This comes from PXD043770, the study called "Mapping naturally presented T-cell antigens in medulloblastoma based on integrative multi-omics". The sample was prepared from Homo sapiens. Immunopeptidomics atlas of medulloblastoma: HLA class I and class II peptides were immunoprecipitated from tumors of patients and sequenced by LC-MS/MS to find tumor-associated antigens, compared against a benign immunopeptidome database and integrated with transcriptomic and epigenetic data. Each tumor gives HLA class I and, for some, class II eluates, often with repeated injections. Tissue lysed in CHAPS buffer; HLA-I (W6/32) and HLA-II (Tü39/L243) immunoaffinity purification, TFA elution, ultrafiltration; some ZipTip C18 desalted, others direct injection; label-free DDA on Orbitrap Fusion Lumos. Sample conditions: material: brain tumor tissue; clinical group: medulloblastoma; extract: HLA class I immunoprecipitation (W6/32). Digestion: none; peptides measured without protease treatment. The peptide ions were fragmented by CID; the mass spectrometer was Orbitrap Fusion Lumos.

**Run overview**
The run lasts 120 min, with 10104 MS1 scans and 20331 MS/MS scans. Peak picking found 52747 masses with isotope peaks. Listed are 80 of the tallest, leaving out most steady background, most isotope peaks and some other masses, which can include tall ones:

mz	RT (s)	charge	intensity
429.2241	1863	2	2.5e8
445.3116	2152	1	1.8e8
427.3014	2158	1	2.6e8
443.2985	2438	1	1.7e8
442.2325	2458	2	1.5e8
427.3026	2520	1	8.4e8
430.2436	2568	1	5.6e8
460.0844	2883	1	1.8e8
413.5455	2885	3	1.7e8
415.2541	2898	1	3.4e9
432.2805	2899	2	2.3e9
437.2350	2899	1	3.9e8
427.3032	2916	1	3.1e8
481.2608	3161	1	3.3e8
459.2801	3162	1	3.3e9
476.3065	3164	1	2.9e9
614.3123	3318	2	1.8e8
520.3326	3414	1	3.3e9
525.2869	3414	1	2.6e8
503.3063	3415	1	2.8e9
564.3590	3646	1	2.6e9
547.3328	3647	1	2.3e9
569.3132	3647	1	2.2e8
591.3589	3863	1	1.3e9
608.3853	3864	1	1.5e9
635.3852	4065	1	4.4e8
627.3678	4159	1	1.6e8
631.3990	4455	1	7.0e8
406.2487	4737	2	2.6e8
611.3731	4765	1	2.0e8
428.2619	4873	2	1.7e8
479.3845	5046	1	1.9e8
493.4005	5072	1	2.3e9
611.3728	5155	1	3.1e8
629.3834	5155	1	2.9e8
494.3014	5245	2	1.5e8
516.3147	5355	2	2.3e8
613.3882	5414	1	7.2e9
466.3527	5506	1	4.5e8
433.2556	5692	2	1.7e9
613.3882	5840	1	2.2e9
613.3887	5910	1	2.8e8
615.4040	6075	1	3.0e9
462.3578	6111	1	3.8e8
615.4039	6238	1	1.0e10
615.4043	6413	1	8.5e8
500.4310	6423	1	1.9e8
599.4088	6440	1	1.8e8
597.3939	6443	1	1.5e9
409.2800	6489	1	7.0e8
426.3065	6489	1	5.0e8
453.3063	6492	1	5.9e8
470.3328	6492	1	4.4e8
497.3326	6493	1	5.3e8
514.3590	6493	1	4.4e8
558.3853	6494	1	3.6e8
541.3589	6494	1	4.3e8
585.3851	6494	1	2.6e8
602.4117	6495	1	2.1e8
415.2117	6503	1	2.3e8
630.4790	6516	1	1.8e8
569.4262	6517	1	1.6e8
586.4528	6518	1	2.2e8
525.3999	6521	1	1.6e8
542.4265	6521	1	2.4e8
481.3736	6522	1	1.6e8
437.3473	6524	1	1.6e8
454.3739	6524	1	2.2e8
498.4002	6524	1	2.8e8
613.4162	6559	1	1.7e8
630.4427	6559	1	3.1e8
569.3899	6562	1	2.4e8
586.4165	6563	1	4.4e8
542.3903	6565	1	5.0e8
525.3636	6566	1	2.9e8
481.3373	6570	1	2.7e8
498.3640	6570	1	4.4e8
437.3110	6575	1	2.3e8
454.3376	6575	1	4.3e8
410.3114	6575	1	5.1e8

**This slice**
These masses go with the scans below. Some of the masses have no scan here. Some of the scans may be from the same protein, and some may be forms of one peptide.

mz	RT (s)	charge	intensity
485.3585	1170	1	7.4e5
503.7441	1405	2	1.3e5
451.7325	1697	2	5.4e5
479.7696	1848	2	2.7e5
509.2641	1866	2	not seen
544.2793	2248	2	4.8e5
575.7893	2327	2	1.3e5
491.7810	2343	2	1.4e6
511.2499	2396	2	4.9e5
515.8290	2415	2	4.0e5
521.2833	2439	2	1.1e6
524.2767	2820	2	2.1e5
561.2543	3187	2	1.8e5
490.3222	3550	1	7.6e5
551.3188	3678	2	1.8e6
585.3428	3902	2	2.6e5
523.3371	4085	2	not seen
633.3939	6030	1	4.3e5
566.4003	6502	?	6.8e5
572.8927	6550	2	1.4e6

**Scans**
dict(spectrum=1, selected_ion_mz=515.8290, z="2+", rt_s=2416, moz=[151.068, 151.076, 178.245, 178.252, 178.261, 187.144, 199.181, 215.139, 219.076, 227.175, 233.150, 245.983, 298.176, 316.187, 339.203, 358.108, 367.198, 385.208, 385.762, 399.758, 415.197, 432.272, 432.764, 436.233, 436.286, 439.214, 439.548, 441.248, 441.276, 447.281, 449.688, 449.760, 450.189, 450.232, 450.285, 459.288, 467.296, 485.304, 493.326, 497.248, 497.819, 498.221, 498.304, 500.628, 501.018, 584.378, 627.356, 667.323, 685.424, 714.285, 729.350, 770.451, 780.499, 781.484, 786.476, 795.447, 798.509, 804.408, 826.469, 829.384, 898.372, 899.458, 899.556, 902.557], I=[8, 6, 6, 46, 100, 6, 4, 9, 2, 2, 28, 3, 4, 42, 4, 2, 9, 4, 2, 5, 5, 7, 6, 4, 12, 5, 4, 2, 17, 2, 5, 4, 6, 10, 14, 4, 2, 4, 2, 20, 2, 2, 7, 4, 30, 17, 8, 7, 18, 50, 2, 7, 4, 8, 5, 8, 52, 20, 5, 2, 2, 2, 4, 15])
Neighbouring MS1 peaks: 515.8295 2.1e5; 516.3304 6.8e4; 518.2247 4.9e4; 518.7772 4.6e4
Suggested sequence: KEKVVTITL - almost certain, 99%
Source protein: Inter-alpha-trypsin inhibitor heavy chain H2 (ITIH2, P19823)
Peaks accounted for: 215.139 = y2-H2O; 233.150 = y2; 298.176 = internal-TIT-H2O; 316.187 = internal-TIT; 399.758 = b7²⁺; 441.276 = b8-H2O²⁺; 447.281 = y4; 450.285 = b8²⁺; 467.296 = b4-H2O; 485.304 = b4; 584.378 = b5; 685.424 = b6; 780.499 = b7-H2O; 781.484 = b7-NH3; 798.509 = b7; 899.556 = b8; 902.557 = y8

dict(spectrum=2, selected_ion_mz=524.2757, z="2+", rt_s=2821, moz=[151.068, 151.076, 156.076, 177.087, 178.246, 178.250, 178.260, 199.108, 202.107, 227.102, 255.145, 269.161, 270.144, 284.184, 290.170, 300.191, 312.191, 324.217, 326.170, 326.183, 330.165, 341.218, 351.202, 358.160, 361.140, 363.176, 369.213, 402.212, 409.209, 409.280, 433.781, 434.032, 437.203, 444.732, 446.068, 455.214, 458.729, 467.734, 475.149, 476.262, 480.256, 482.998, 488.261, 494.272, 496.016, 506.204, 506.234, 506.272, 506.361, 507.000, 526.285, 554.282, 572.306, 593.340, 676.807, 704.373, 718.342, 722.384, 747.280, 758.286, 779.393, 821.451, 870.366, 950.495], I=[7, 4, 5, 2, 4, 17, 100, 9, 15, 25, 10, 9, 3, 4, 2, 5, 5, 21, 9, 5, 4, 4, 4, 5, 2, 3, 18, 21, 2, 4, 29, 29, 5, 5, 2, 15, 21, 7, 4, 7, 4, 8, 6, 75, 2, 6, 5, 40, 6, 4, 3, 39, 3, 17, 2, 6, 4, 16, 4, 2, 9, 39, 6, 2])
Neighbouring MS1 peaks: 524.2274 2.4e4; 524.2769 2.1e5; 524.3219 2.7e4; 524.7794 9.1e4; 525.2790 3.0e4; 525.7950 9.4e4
Suggested sequence: PEVEVPQHL - almost certain, 99%
Source protein: Nucleobindin-1 (NUCB1, Q02818)
Peaks accounted for: 199.108 = a2; 227.102 = b2; 269.161 = y2; 326.170 = b3; 358.160 = internal-EVE; 363.176 = internal-PQH; 437.203 = b4-H2O; 455.214 = b4; 458.729 = b8²⁺; 476.262 = y4-H2O; 494.272 = y4; 526.285 = a5; 554.282 = b5; 593.340 = y5; 704.373 = y6-H2O; 722.384 = y6; 779.393 = b7; 821.451 = y7; 950.495 = y8

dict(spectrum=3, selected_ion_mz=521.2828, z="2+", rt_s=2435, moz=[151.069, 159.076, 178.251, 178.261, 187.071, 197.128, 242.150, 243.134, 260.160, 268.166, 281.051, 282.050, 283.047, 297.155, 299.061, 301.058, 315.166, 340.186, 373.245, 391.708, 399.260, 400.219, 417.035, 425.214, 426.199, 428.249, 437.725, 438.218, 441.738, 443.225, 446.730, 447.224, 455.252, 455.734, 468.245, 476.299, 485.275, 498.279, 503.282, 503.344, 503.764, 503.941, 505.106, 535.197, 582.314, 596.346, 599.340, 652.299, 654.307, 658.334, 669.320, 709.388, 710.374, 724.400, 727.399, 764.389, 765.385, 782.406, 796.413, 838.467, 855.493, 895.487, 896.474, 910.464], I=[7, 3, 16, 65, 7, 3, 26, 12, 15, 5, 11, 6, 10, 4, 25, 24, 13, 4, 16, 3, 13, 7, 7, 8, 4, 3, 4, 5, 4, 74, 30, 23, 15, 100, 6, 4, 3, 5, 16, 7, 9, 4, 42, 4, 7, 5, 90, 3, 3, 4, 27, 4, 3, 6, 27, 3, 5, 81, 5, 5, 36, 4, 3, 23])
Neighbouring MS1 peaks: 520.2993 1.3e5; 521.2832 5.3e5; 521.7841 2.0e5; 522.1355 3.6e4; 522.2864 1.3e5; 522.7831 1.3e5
Suggested sequence: GEKQPELQI - almost certain, 99%
Source protein: Deoxynucleoside triphosphate triphosphohydrolase SAMHD1 (SAMHD1, Q9Y3Z3)
Peaks accounted for: 159.076 = a2; 187.071 = b2; 242.150 = y2-H2O; 243.134 = y2-NH3; 260.160 = y2; 297.155 = b3-H2O; 315.166 = b3; 340.186 = internal-PEL; 373.245 = y3; 391.708 = b7²⁺; 425.214 = b4-H2O; 426.199 = b4-NH3; 428.249 = y7²⁺; 443.225 = b4; 446.730 = b8-H2O²⁺; 447.224 = b8-NH3²⁺; 455.734 = b8²⁺; 468.245 = internal-QPEL; 582.314 = y5-NH3; 599.340 = y5; 652.299 = b6-NH3; 669.320 = b6; 709.388 = y6-H2O; 710.374 = y6-NH3; 727.399 = y6; 764.389 = b7-H2O; 765.385 = b7-NH3; 782.406 = b7; 838.467 = y7-NH3; 855.493 = y7; 910.464 = b8

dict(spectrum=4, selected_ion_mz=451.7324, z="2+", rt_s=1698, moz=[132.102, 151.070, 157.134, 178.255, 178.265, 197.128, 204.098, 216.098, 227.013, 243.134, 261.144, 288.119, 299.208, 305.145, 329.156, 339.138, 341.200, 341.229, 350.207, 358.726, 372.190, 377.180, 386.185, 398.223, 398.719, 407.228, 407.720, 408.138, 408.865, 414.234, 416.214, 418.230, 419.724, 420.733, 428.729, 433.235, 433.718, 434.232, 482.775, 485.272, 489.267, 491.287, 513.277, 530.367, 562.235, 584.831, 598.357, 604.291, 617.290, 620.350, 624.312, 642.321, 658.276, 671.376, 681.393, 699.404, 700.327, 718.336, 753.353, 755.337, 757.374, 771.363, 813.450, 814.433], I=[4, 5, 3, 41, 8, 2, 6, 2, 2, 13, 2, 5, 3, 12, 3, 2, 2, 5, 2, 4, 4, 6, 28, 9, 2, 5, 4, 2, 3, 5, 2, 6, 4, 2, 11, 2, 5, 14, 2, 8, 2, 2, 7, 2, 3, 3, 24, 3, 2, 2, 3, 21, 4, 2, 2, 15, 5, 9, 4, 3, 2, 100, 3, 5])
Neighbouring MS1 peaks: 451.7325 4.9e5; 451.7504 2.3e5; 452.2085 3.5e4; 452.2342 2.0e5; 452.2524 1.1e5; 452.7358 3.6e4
Suggested sequence: AIRGDEEL - almost certain, 99%
Source protein: Histone H2A.Z (H2AZ1, P0C0S5) (or a close relative)
Peaks accounted for: 132.102 = y1; 157.134 = a2; 243.134 = y2-H2O; 261.144 = y2; 329.156 = internal-RGD; 341.229 = b3; 377.180 = b7-H2O²⁺; 386.185 = b7²⁺; 416.214 = y7²⁺; 513.277 = b5; 562.235 = y5; 624.312 = b6-H2O; 642.321 = b6; 700.327 = y6-H2O; 718.336 = y6; 753.353 = b7-H2O; 771.363 = b7

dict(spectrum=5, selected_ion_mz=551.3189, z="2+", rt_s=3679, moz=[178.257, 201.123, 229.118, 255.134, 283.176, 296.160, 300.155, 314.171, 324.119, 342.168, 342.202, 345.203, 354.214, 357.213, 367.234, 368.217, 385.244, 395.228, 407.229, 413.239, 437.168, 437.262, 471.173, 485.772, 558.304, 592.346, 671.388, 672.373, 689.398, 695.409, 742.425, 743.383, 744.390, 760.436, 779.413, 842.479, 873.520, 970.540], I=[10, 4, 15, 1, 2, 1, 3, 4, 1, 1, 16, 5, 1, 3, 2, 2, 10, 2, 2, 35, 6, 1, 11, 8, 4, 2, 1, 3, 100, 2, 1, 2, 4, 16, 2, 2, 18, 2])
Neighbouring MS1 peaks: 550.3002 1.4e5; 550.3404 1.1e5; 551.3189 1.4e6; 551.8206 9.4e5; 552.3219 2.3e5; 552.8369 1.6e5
Suggested sequence: VELAPGKFQL - almost certain, 99%
Source protein: Inter-alpha-trypsin inhibitor heavy chain H2 (ITIH2, P19823)
Peaks accounted for: 201.123 = a2; 229.118 = b2; 283.176 = internal-PGK; 296.160 = internal-ELA-H2O; 314.171 = internal-ELA; 342.202 = b3; 345.203 = y6²⁺; 354.214 = internal-APGK; 385.244 = a4; 395.228 = b4-H2O; 407.229 = y3; 413.239 = b4; 437.262 = y8²⁺; 485.772 = b9²⁺; 558.304 = internal-PGKFQ; 592.346 = y5; 672.373 = y6-NH3; 689.398 = y6; 695.409 = b7; 760.436 = y7; 842.479 = b8; 873.520 = y8; 970.540 = b9

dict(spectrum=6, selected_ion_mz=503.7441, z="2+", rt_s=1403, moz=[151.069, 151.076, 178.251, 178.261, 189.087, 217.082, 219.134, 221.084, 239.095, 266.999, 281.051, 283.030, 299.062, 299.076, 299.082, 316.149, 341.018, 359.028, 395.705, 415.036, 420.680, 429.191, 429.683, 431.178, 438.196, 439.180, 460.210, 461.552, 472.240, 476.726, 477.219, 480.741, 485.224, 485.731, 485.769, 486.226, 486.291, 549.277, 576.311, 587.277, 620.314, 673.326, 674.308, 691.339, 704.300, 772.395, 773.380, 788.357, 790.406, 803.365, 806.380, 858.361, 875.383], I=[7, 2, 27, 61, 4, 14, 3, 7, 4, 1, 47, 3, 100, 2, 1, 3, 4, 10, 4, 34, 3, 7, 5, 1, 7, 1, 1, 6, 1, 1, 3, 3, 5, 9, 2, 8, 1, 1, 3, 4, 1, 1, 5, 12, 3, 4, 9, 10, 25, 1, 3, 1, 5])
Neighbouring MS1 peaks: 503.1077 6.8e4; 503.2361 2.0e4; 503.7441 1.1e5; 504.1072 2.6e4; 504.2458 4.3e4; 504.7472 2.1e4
Suggested sequence: SEVDRSNSL - almost certain, 99%
Source protein: Protocadherin-18 (PCDH18, Q9HCL0)
Peaks accounted for: 189.087 = a2; 217.082 = b2; 219.134 = y2; 316.149 = b3; 395.705 = y7²⁺; 429.191 = b8-H2O²⁺; 429.683 = b8-NH3²⁺; 431.178 = b4; 438.196 = b8²⁺; 576.311 = y5; 587.277 = b5; 673.326 = y6-H2O; 674.308 = b6; 691.339 = y6; 772.395 = y7-H2O; 773.380 = y7-NH3; 788.357 = b7; 790.406 = y7; 858.361 = b8-NH3; 875.383 = b8

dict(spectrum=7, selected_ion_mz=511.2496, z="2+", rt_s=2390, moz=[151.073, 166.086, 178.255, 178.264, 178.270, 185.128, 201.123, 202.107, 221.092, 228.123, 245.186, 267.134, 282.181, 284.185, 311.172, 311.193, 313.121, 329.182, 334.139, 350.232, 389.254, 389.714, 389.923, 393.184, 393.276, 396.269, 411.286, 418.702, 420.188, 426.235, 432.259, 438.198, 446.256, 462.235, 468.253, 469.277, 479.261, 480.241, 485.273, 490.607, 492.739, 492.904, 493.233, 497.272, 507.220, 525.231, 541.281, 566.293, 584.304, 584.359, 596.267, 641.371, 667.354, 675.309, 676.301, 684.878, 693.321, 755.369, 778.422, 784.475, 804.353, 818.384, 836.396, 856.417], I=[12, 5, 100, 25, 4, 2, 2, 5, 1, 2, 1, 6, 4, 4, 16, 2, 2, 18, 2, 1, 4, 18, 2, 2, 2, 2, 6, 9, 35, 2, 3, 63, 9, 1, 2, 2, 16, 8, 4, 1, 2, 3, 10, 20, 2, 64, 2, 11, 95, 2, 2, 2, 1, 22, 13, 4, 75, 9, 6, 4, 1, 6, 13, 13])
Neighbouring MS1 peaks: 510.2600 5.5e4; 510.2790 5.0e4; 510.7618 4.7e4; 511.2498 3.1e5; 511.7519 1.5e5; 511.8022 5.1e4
Suggested sequence: ISQPASGNTF - almost certain, 99%
Source protein: Ubiquitin-associated protein 2-like (UBAP2L, Q14157)
Peaks accounted for: 166.086 = y1; 201.123 = b2; 267.134 = y2; 311.172 = b3-H2O; 329.182 = b3; 420.188 = y4-H2O; 426.235 = b4; 438.198 = y4; 469.277 = a5; 479.261 = b5-H2O; 480.241 = b5-NH3; 497.272 = b5; 507.220 = y5-H2O; 525.231 = y5; 566.293 = b6-H2O; 584.304 = b6; 596.267 = y6; 675.309 = y7-H2O; 693.321 = y7; 755.369 = b8; 804.353 = y8-NH3; 856.417 = b9

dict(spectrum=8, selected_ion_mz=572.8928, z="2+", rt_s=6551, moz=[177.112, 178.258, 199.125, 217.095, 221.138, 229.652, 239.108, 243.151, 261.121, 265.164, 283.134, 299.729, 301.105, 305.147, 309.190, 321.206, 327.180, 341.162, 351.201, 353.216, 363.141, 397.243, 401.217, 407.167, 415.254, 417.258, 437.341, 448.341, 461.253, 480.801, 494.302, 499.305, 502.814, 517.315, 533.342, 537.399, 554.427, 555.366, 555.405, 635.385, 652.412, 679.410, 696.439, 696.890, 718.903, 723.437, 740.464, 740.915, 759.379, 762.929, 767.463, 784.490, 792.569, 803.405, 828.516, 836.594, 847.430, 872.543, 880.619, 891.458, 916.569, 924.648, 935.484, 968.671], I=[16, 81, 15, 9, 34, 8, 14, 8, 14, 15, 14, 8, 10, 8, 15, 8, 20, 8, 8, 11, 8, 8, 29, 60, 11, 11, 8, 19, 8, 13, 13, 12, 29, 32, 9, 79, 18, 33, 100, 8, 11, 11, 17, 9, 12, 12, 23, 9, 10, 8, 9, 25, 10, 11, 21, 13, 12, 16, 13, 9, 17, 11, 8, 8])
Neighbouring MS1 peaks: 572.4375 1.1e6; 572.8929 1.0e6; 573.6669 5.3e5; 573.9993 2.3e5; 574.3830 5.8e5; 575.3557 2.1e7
Suggested sequence: unassigned

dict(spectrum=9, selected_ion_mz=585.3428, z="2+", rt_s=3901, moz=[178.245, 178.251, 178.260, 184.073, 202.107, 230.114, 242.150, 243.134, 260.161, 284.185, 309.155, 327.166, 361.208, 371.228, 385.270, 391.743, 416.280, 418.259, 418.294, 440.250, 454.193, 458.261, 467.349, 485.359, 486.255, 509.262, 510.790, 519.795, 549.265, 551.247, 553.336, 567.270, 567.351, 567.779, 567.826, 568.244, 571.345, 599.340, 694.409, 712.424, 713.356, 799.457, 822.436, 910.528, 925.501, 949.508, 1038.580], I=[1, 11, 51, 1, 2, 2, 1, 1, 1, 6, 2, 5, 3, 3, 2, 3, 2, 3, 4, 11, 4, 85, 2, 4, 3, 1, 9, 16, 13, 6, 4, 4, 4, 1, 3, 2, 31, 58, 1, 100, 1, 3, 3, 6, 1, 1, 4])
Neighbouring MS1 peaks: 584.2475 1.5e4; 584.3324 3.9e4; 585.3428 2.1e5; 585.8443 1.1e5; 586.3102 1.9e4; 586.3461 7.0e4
Suggested sequence: KEIDILPTQL - almost certain, 99%
Source protein: [Pyruvate dehydrogenase (acetyl-transferring)] kinase isozyme 4, mitochondrial (PDK4, Q16654)
Peaks accounted for: 230.114 = internal-TQ; 242.150 = y2-H2O; 243.134 = y2-NH3; 260.161 = y2; 309.155 = internal-PTQ-H2O; 327.166 = internal-PTQ; 361.208 = y3; 371.228 = b3; 440.250 = y4-H2O; 458.261 = y4; 486.255 = b4; 510.790 = b9-H2O²⁺; 519.795 = b9²⁺; 553.336 = y5-H2O; 571.345 = y5; 599.340 = b5; 694.409 = b6-H2O; 712.424 = b6; 799.457 = y7; 910.528 = b8; 1038.580 = b9

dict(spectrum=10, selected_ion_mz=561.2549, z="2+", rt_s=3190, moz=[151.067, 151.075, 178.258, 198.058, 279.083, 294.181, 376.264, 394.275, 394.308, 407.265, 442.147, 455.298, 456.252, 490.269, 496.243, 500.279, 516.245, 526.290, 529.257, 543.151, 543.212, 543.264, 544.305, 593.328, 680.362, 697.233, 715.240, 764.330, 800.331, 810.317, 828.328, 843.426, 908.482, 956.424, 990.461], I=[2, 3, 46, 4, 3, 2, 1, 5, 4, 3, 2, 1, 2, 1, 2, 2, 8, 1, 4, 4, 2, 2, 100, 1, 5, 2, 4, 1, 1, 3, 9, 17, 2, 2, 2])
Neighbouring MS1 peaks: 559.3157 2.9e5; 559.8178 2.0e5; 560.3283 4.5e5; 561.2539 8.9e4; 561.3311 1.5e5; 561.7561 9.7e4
Suggested sequence: MM[Oxidation]YSGELKF - more likely than not, 70%; alternatively M[Oxidation]MYSGELKF - less likely, 25%
Source protein: Inosine-5'-monophosphate dehydrogenase 1 (IMPDH1, P20839) (or a close relative)
Peaks accounted for, assuming the first: 279.083 = b2; 294.181 = y2; 407.265 = y3; 442.147 = b3; 529.257 = p-CH4SO²⁺; 593.328 = y5; 680.362 = y6; 697.233 = b6-H2O; 715.240 = b6; 764.330 = b7-CH4SO; 800.331 = a7; 810.317 = b7-H2O; 828.328 = b7; 843.426 = y7; 956.424 = b8; 990.461 = y8

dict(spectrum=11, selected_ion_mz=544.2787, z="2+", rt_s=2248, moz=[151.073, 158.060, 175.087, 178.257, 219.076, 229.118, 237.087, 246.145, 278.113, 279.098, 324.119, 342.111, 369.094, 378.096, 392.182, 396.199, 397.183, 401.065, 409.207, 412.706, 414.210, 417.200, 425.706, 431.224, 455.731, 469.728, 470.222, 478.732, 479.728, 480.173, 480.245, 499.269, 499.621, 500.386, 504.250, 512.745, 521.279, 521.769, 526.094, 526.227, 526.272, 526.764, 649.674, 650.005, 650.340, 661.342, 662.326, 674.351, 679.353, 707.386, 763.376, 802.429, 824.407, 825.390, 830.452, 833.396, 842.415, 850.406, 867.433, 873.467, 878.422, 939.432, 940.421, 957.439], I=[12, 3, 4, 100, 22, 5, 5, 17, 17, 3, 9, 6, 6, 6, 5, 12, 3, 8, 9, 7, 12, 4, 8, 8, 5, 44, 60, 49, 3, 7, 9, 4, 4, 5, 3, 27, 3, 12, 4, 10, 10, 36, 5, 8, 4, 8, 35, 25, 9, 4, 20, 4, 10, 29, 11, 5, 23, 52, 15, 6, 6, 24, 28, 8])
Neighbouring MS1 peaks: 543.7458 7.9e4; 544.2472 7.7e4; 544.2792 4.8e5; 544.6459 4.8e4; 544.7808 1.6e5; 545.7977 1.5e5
Suggested sequence: QERPPAYNL - almost certain, 99%
Source protein: Membrane protein BRI3 (BRI3, O95415)
Peaks accounted for: 229.118 = y2-NH3; 246.145 = y2; 278.113 = internal-YN; 392.182 = y3-NH3; 396.199 = b3-H2O; 397.183 = b3-NH3; 409.207 = y3; 412.706 = b7-H2O²⁺; 414.210 = b3; 469.728 = b8-H2O²⁺; 470.222 = b8-NH3²⁺; 478.732 = b8²⁺; 480.245 = y4; 661.342 = b6-H2O; 662.326 = b6-NH3; 674.351 = y6; 679.353 = b6; 824.407 = b7-H2O; 825.390 = b7-NH3; 830.452 = y7; 842.415 = b7; 939.432 = b8-NH3

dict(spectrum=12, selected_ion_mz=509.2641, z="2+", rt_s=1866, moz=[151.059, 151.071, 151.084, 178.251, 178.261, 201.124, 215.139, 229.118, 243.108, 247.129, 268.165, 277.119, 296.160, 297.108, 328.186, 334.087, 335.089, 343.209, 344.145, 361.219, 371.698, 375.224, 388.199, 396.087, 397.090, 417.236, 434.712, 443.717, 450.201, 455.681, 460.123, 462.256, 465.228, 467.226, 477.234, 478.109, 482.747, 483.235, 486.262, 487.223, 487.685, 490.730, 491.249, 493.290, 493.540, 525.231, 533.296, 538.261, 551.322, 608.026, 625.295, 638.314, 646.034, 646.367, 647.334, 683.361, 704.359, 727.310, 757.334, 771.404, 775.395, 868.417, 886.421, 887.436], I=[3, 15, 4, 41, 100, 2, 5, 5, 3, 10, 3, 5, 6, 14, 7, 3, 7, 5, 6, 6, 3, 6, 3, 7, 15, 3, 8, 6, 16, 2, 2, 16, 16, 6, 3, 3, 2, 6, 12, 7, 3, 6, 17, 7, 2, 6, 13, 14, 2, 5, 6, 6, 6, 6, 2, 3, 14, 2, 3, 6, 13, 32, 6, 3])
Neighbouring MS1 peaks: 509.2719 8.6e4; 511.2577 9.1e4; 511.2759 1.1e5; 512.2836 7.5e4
Suggested sequence: ELAGNASKDL - almost certain, 99%
Source protein: Histone H2A.Z (H2AZ1, P0C0S5) (or a close relative)
Peaks accounted for: 215.139 = a2; 229.118 = y2-H2O; 243.108 = internal-AGN; 247.129 = y2; 296.160 = b3-H2O; 375.224 = y3; 388.199 = y8²⁺; 434.712 = b9-H2O²⁺; 443.717 = b9²⁺; 462.256 = y4; 467.226 = b5-H2O; 533.296 = y5; 538.261 = b6-H2O; 625.295 = b7-H2O; 647.334 = y6; 704.359 = y7; 771.404 = b8; 775.395 = y8; 868.417 = b9-H2O; 886.421 = b9

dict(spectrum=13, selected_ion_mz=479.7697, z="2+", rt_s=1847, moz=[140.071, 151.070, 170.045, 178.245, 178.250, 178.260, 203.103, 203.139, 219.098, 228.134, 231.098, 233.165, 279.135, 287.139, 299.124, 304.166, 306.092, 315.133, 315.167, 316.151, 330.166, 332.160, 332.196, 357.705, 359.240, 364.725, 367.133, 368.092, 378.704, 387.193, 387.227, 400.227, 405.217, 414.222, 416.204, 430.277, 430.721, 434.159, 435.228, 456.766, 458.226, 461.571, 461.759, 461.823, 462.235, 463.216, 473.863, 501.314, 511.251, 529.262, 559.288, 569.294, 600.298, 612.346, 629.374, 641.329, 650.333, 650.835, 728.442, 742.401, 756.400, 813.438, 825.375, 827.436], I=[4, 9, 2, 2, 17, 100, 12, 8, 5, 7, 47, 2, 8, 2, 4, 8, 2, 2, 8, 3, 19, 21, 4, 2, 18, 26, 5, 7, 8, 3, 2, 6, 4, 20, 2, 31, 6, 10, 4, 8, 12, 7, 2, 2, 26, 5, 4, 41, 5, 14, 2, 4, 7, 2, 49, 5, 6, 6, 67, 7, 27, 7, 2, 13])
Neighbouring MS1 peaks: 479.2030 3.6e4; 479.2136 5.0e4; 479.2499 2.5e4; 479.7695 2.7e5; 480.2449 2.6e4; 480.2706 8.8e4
Suggested sequence: TEVQAARAL - almost certain, 99%
Source protein: Claudin-5 (CLDN5, O00501)
Peaks accounted for: 203.103 = a2; 203.139 = y2; 228.134 = internal-VQ; 231.098 = b2; 330.166 = b3; 359.240 = y3; 364.725 = y7²⁺; 378.704 = b7²⁺; 405.217 = b8-H2O²⁺; 414.222 = b8²⁺; 430.277 = y4; 458.226 = b4; 501.314 = y5; 511.251 = b5-H2O; 529.262 = b5; 600.298 = b6; 612.346 = y6-NH3; 629.374 = y6; 728.442 = y7; 756.400 = b7; 827.436 = b8

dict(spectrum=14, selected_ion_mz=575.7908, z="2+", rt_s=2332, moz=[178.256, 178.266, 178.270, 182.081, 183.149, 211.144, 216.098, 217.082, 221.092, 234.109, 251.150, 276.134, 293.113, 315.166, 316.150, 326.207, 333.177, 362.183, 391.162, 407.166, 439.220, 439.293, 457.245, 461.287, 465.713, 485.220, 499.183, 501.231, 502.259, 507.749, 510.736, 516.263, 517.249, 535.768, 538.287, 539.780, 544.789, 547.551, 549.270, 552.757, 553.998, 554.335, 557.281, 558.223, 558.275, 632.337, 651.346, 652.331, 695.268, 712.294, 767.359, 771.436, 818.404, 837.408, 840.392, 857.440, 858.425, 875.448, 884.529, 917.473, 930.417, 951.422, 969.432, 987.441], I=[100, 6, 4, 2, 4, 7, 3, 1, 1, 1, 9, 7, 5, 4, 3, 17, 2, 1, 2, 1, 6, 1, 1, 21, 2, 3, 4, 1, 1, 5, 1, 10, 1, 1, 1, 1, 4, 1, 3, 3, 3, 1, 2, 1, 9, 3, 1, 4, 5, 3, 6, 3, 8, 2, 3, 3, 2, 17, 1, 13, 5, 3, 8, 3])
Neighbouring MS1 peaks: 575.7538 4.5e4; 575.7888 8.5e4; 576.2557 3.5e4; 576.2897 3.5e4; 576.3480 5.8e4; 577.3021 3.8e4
Suggested sequence: FQDKLGEVNT - almost certain, 99%
Source protein: Apolipoprotein A-IV (APOA4, P06727)
Peaks accounted for: 216.098 = y2-H2O; 217.082 = y2-NH3; 234.109 = y2; 276.134 = b2; 315.166 = y3-H2O; 316.150 = y3-NH3; 333.177 = y3; 391.162 = b3; 501.231 = y5-H2O; 502.259 = y9²⁺; 507.749 = b9-NH3²⁺; 516.263 = b9²⁺; 632.337 = b5; 818.404 = b7; 857.440 = y8-H2O; 858.425 = y8-NH3; 875.448 = y8; 917.473 = b8

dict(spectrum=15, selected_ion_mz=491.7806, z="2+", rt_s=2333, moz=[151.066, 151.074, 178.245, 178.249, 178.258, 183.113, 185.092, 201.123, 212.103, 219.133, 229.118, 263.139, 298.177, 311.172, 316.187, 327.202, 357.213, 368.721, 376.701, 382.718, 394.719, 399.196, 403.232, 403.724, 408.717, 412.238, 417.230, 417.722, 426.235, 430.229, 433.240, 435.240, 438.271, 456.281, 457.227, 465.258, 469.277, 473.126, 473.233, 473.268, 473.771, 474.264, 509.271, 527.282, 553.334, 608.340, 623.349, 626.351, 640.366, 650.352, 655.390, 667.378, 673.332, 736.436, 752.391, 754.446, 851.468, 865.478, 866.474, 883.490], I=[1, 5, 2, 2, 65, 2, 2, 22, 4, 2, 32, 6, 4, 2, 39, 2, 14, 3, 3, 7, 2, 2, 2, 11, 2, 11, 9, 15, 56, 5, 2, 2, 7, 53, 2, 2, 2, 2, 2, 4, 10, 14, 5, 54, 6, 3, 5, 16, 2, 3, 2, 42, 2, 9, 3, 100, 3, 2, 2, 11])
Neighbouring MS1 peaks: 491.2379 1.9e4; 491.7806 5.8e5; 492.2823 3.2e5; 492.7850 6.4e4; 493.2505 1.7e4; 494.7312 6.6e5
Suggested sequence: VEKVPNPSL - almost certain, 99%
Source protein: Mapk-regulated corepressor-interacting protein 1 (MCRIP1, C9JLW8)
Peaks accounted for: 185.092 = internal-PS; 201.123 = a2; 212.103 = internal-PN; 219.133 = y2; 229.118 = b2; 298.177 = y3-H2O; 311.172 = internal-VPN; 316.187 = y3; 357.213 = b3; 368.721 = y7-H2O²⁺; 382.718 = b7²⁺; 417.230 = b8-H2O²⁺; 417.722 = b8-NH3²⁺; 426.235 = b8²⁺; 430.229 = y4; 433.240 = y8-H2O²⁺; 438.271 = b4-H2O; 456.281 = b4; 509.271 = y5-H2O; 527.282 = y5; 553.334 = b5; 608.340 = y6-H2O; 626.351 = y6; 650.352 = b6-NH3; 667.378 = b6; 736.436 = y7-H2O; 754.446 = y7; 851.468 = b8; 865.478 = y8-H2O; 866.474 = y8-H2O isotope; 883.490 = y8

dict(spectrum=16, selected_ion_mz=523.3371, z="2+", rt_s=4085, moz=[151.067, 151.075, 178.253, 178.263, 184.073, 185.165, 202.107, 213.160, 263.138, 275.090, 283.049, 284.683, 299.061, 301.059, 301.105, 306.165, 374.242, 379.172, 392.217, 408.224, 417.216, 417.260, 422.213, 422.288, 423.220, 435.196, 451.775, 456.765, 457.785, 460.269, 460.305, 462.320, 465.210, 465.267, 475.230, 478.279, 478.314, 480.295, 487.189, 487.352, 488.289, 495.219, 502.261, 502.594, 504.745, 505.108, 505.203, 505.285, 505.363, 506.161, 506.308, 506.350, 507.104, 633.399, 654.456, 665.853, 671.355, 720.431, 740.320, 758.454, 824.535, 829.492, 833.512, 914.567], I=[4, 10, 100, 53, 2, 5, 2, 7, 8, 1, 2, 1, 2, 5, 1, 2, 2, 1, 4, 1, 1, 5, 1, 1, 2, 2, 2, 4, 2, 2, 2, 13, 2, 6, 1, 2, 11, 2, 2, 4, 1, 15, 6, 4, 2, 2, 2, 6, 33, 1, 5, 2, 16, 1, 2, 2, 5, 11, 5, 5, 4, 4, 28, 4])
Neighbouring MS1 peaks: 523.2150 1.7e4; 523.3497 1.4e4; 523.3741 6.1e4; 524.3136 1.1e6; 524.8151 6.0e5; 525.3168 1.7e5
Suggested sequence: VLISKLPYI - highly likely, 85%; alternatively something unlisted - less likely, 15%
Source protein: Protein DENND6A (DENND6A, Q8IWF6)
Peaks accounted for: 185.165 = a2; 213.160 = b2; 392.217 = y3; 417.260 = y7²⁺; 457.785 = b8²⁺; 633.399 = y5; 654.456 = b6; 720.431 = y6; 833.512 = y7; 914.567 = b8

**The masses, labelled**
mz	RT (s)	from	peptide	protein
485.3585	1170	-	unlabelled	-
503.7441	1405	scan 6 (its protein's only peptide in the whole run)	SEVDRSNSL	PCDH18 (rests on one peptide)
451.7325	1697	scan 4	AIRGDEEL	H2AZ1 (or a close relative)
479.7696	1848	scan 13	TEVQAARAL	CLDN5
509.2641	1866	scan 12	ELAGNASKDL	H2AZ1 (or a close relative)
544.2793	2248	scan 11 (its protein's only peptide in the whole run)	QERPPAYNL	BRI3 (rests on one peptide)
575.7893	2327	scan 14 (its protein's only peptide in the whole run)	FQDKLGEVNT	APOA4 (rests on one peptide)
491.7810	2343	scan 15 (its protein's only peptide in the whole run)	VEKVPNPSL	MCRIP1 (rests on one peptide)
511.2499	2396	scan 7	ISQPASGNTF	UBAP2L
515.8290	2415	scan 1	KEKVVTITL	ITIH2
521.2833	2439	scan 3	GEKQPELQI	SAMHD1
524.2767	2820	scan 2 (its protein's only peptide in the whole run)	PEVEVPQHL	NUCB1 (rests on one peptide)
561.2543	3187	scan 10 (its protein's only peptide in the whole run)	MM[Oxidation]YSGELKF (site uncertain)	IMPDH1 (or a close relative) (rests on one peptide)
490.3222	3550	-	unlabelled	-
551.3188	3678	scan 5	VELAPGKFQL	ITIH2
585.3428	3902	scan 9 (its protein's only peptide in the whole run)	KEIDILPTQL	PDK4 (rests on one peptide)
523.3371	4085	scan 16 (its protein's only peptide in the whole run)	VLISKLPYI	DENND6A (rests on one peptide)
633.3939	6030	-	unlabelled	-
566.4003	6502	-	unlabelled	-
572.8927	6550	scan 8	unlabelled	-

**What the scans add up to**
- Scans 1 and 5: 2 peptides of Inter-alpha-trypsin inhibitor heavy chain H2 (ITIH2, P19823). These scans cover residues 36-45 and 810-818 of its 946 residues.
- Scans 4 and 12: 2 peptides of Histone H2A.Z (H2AZ1, P0C0S5). These scans cover residues 68-77 and 90-97 of its 128 residues. Each could also come from a close relative.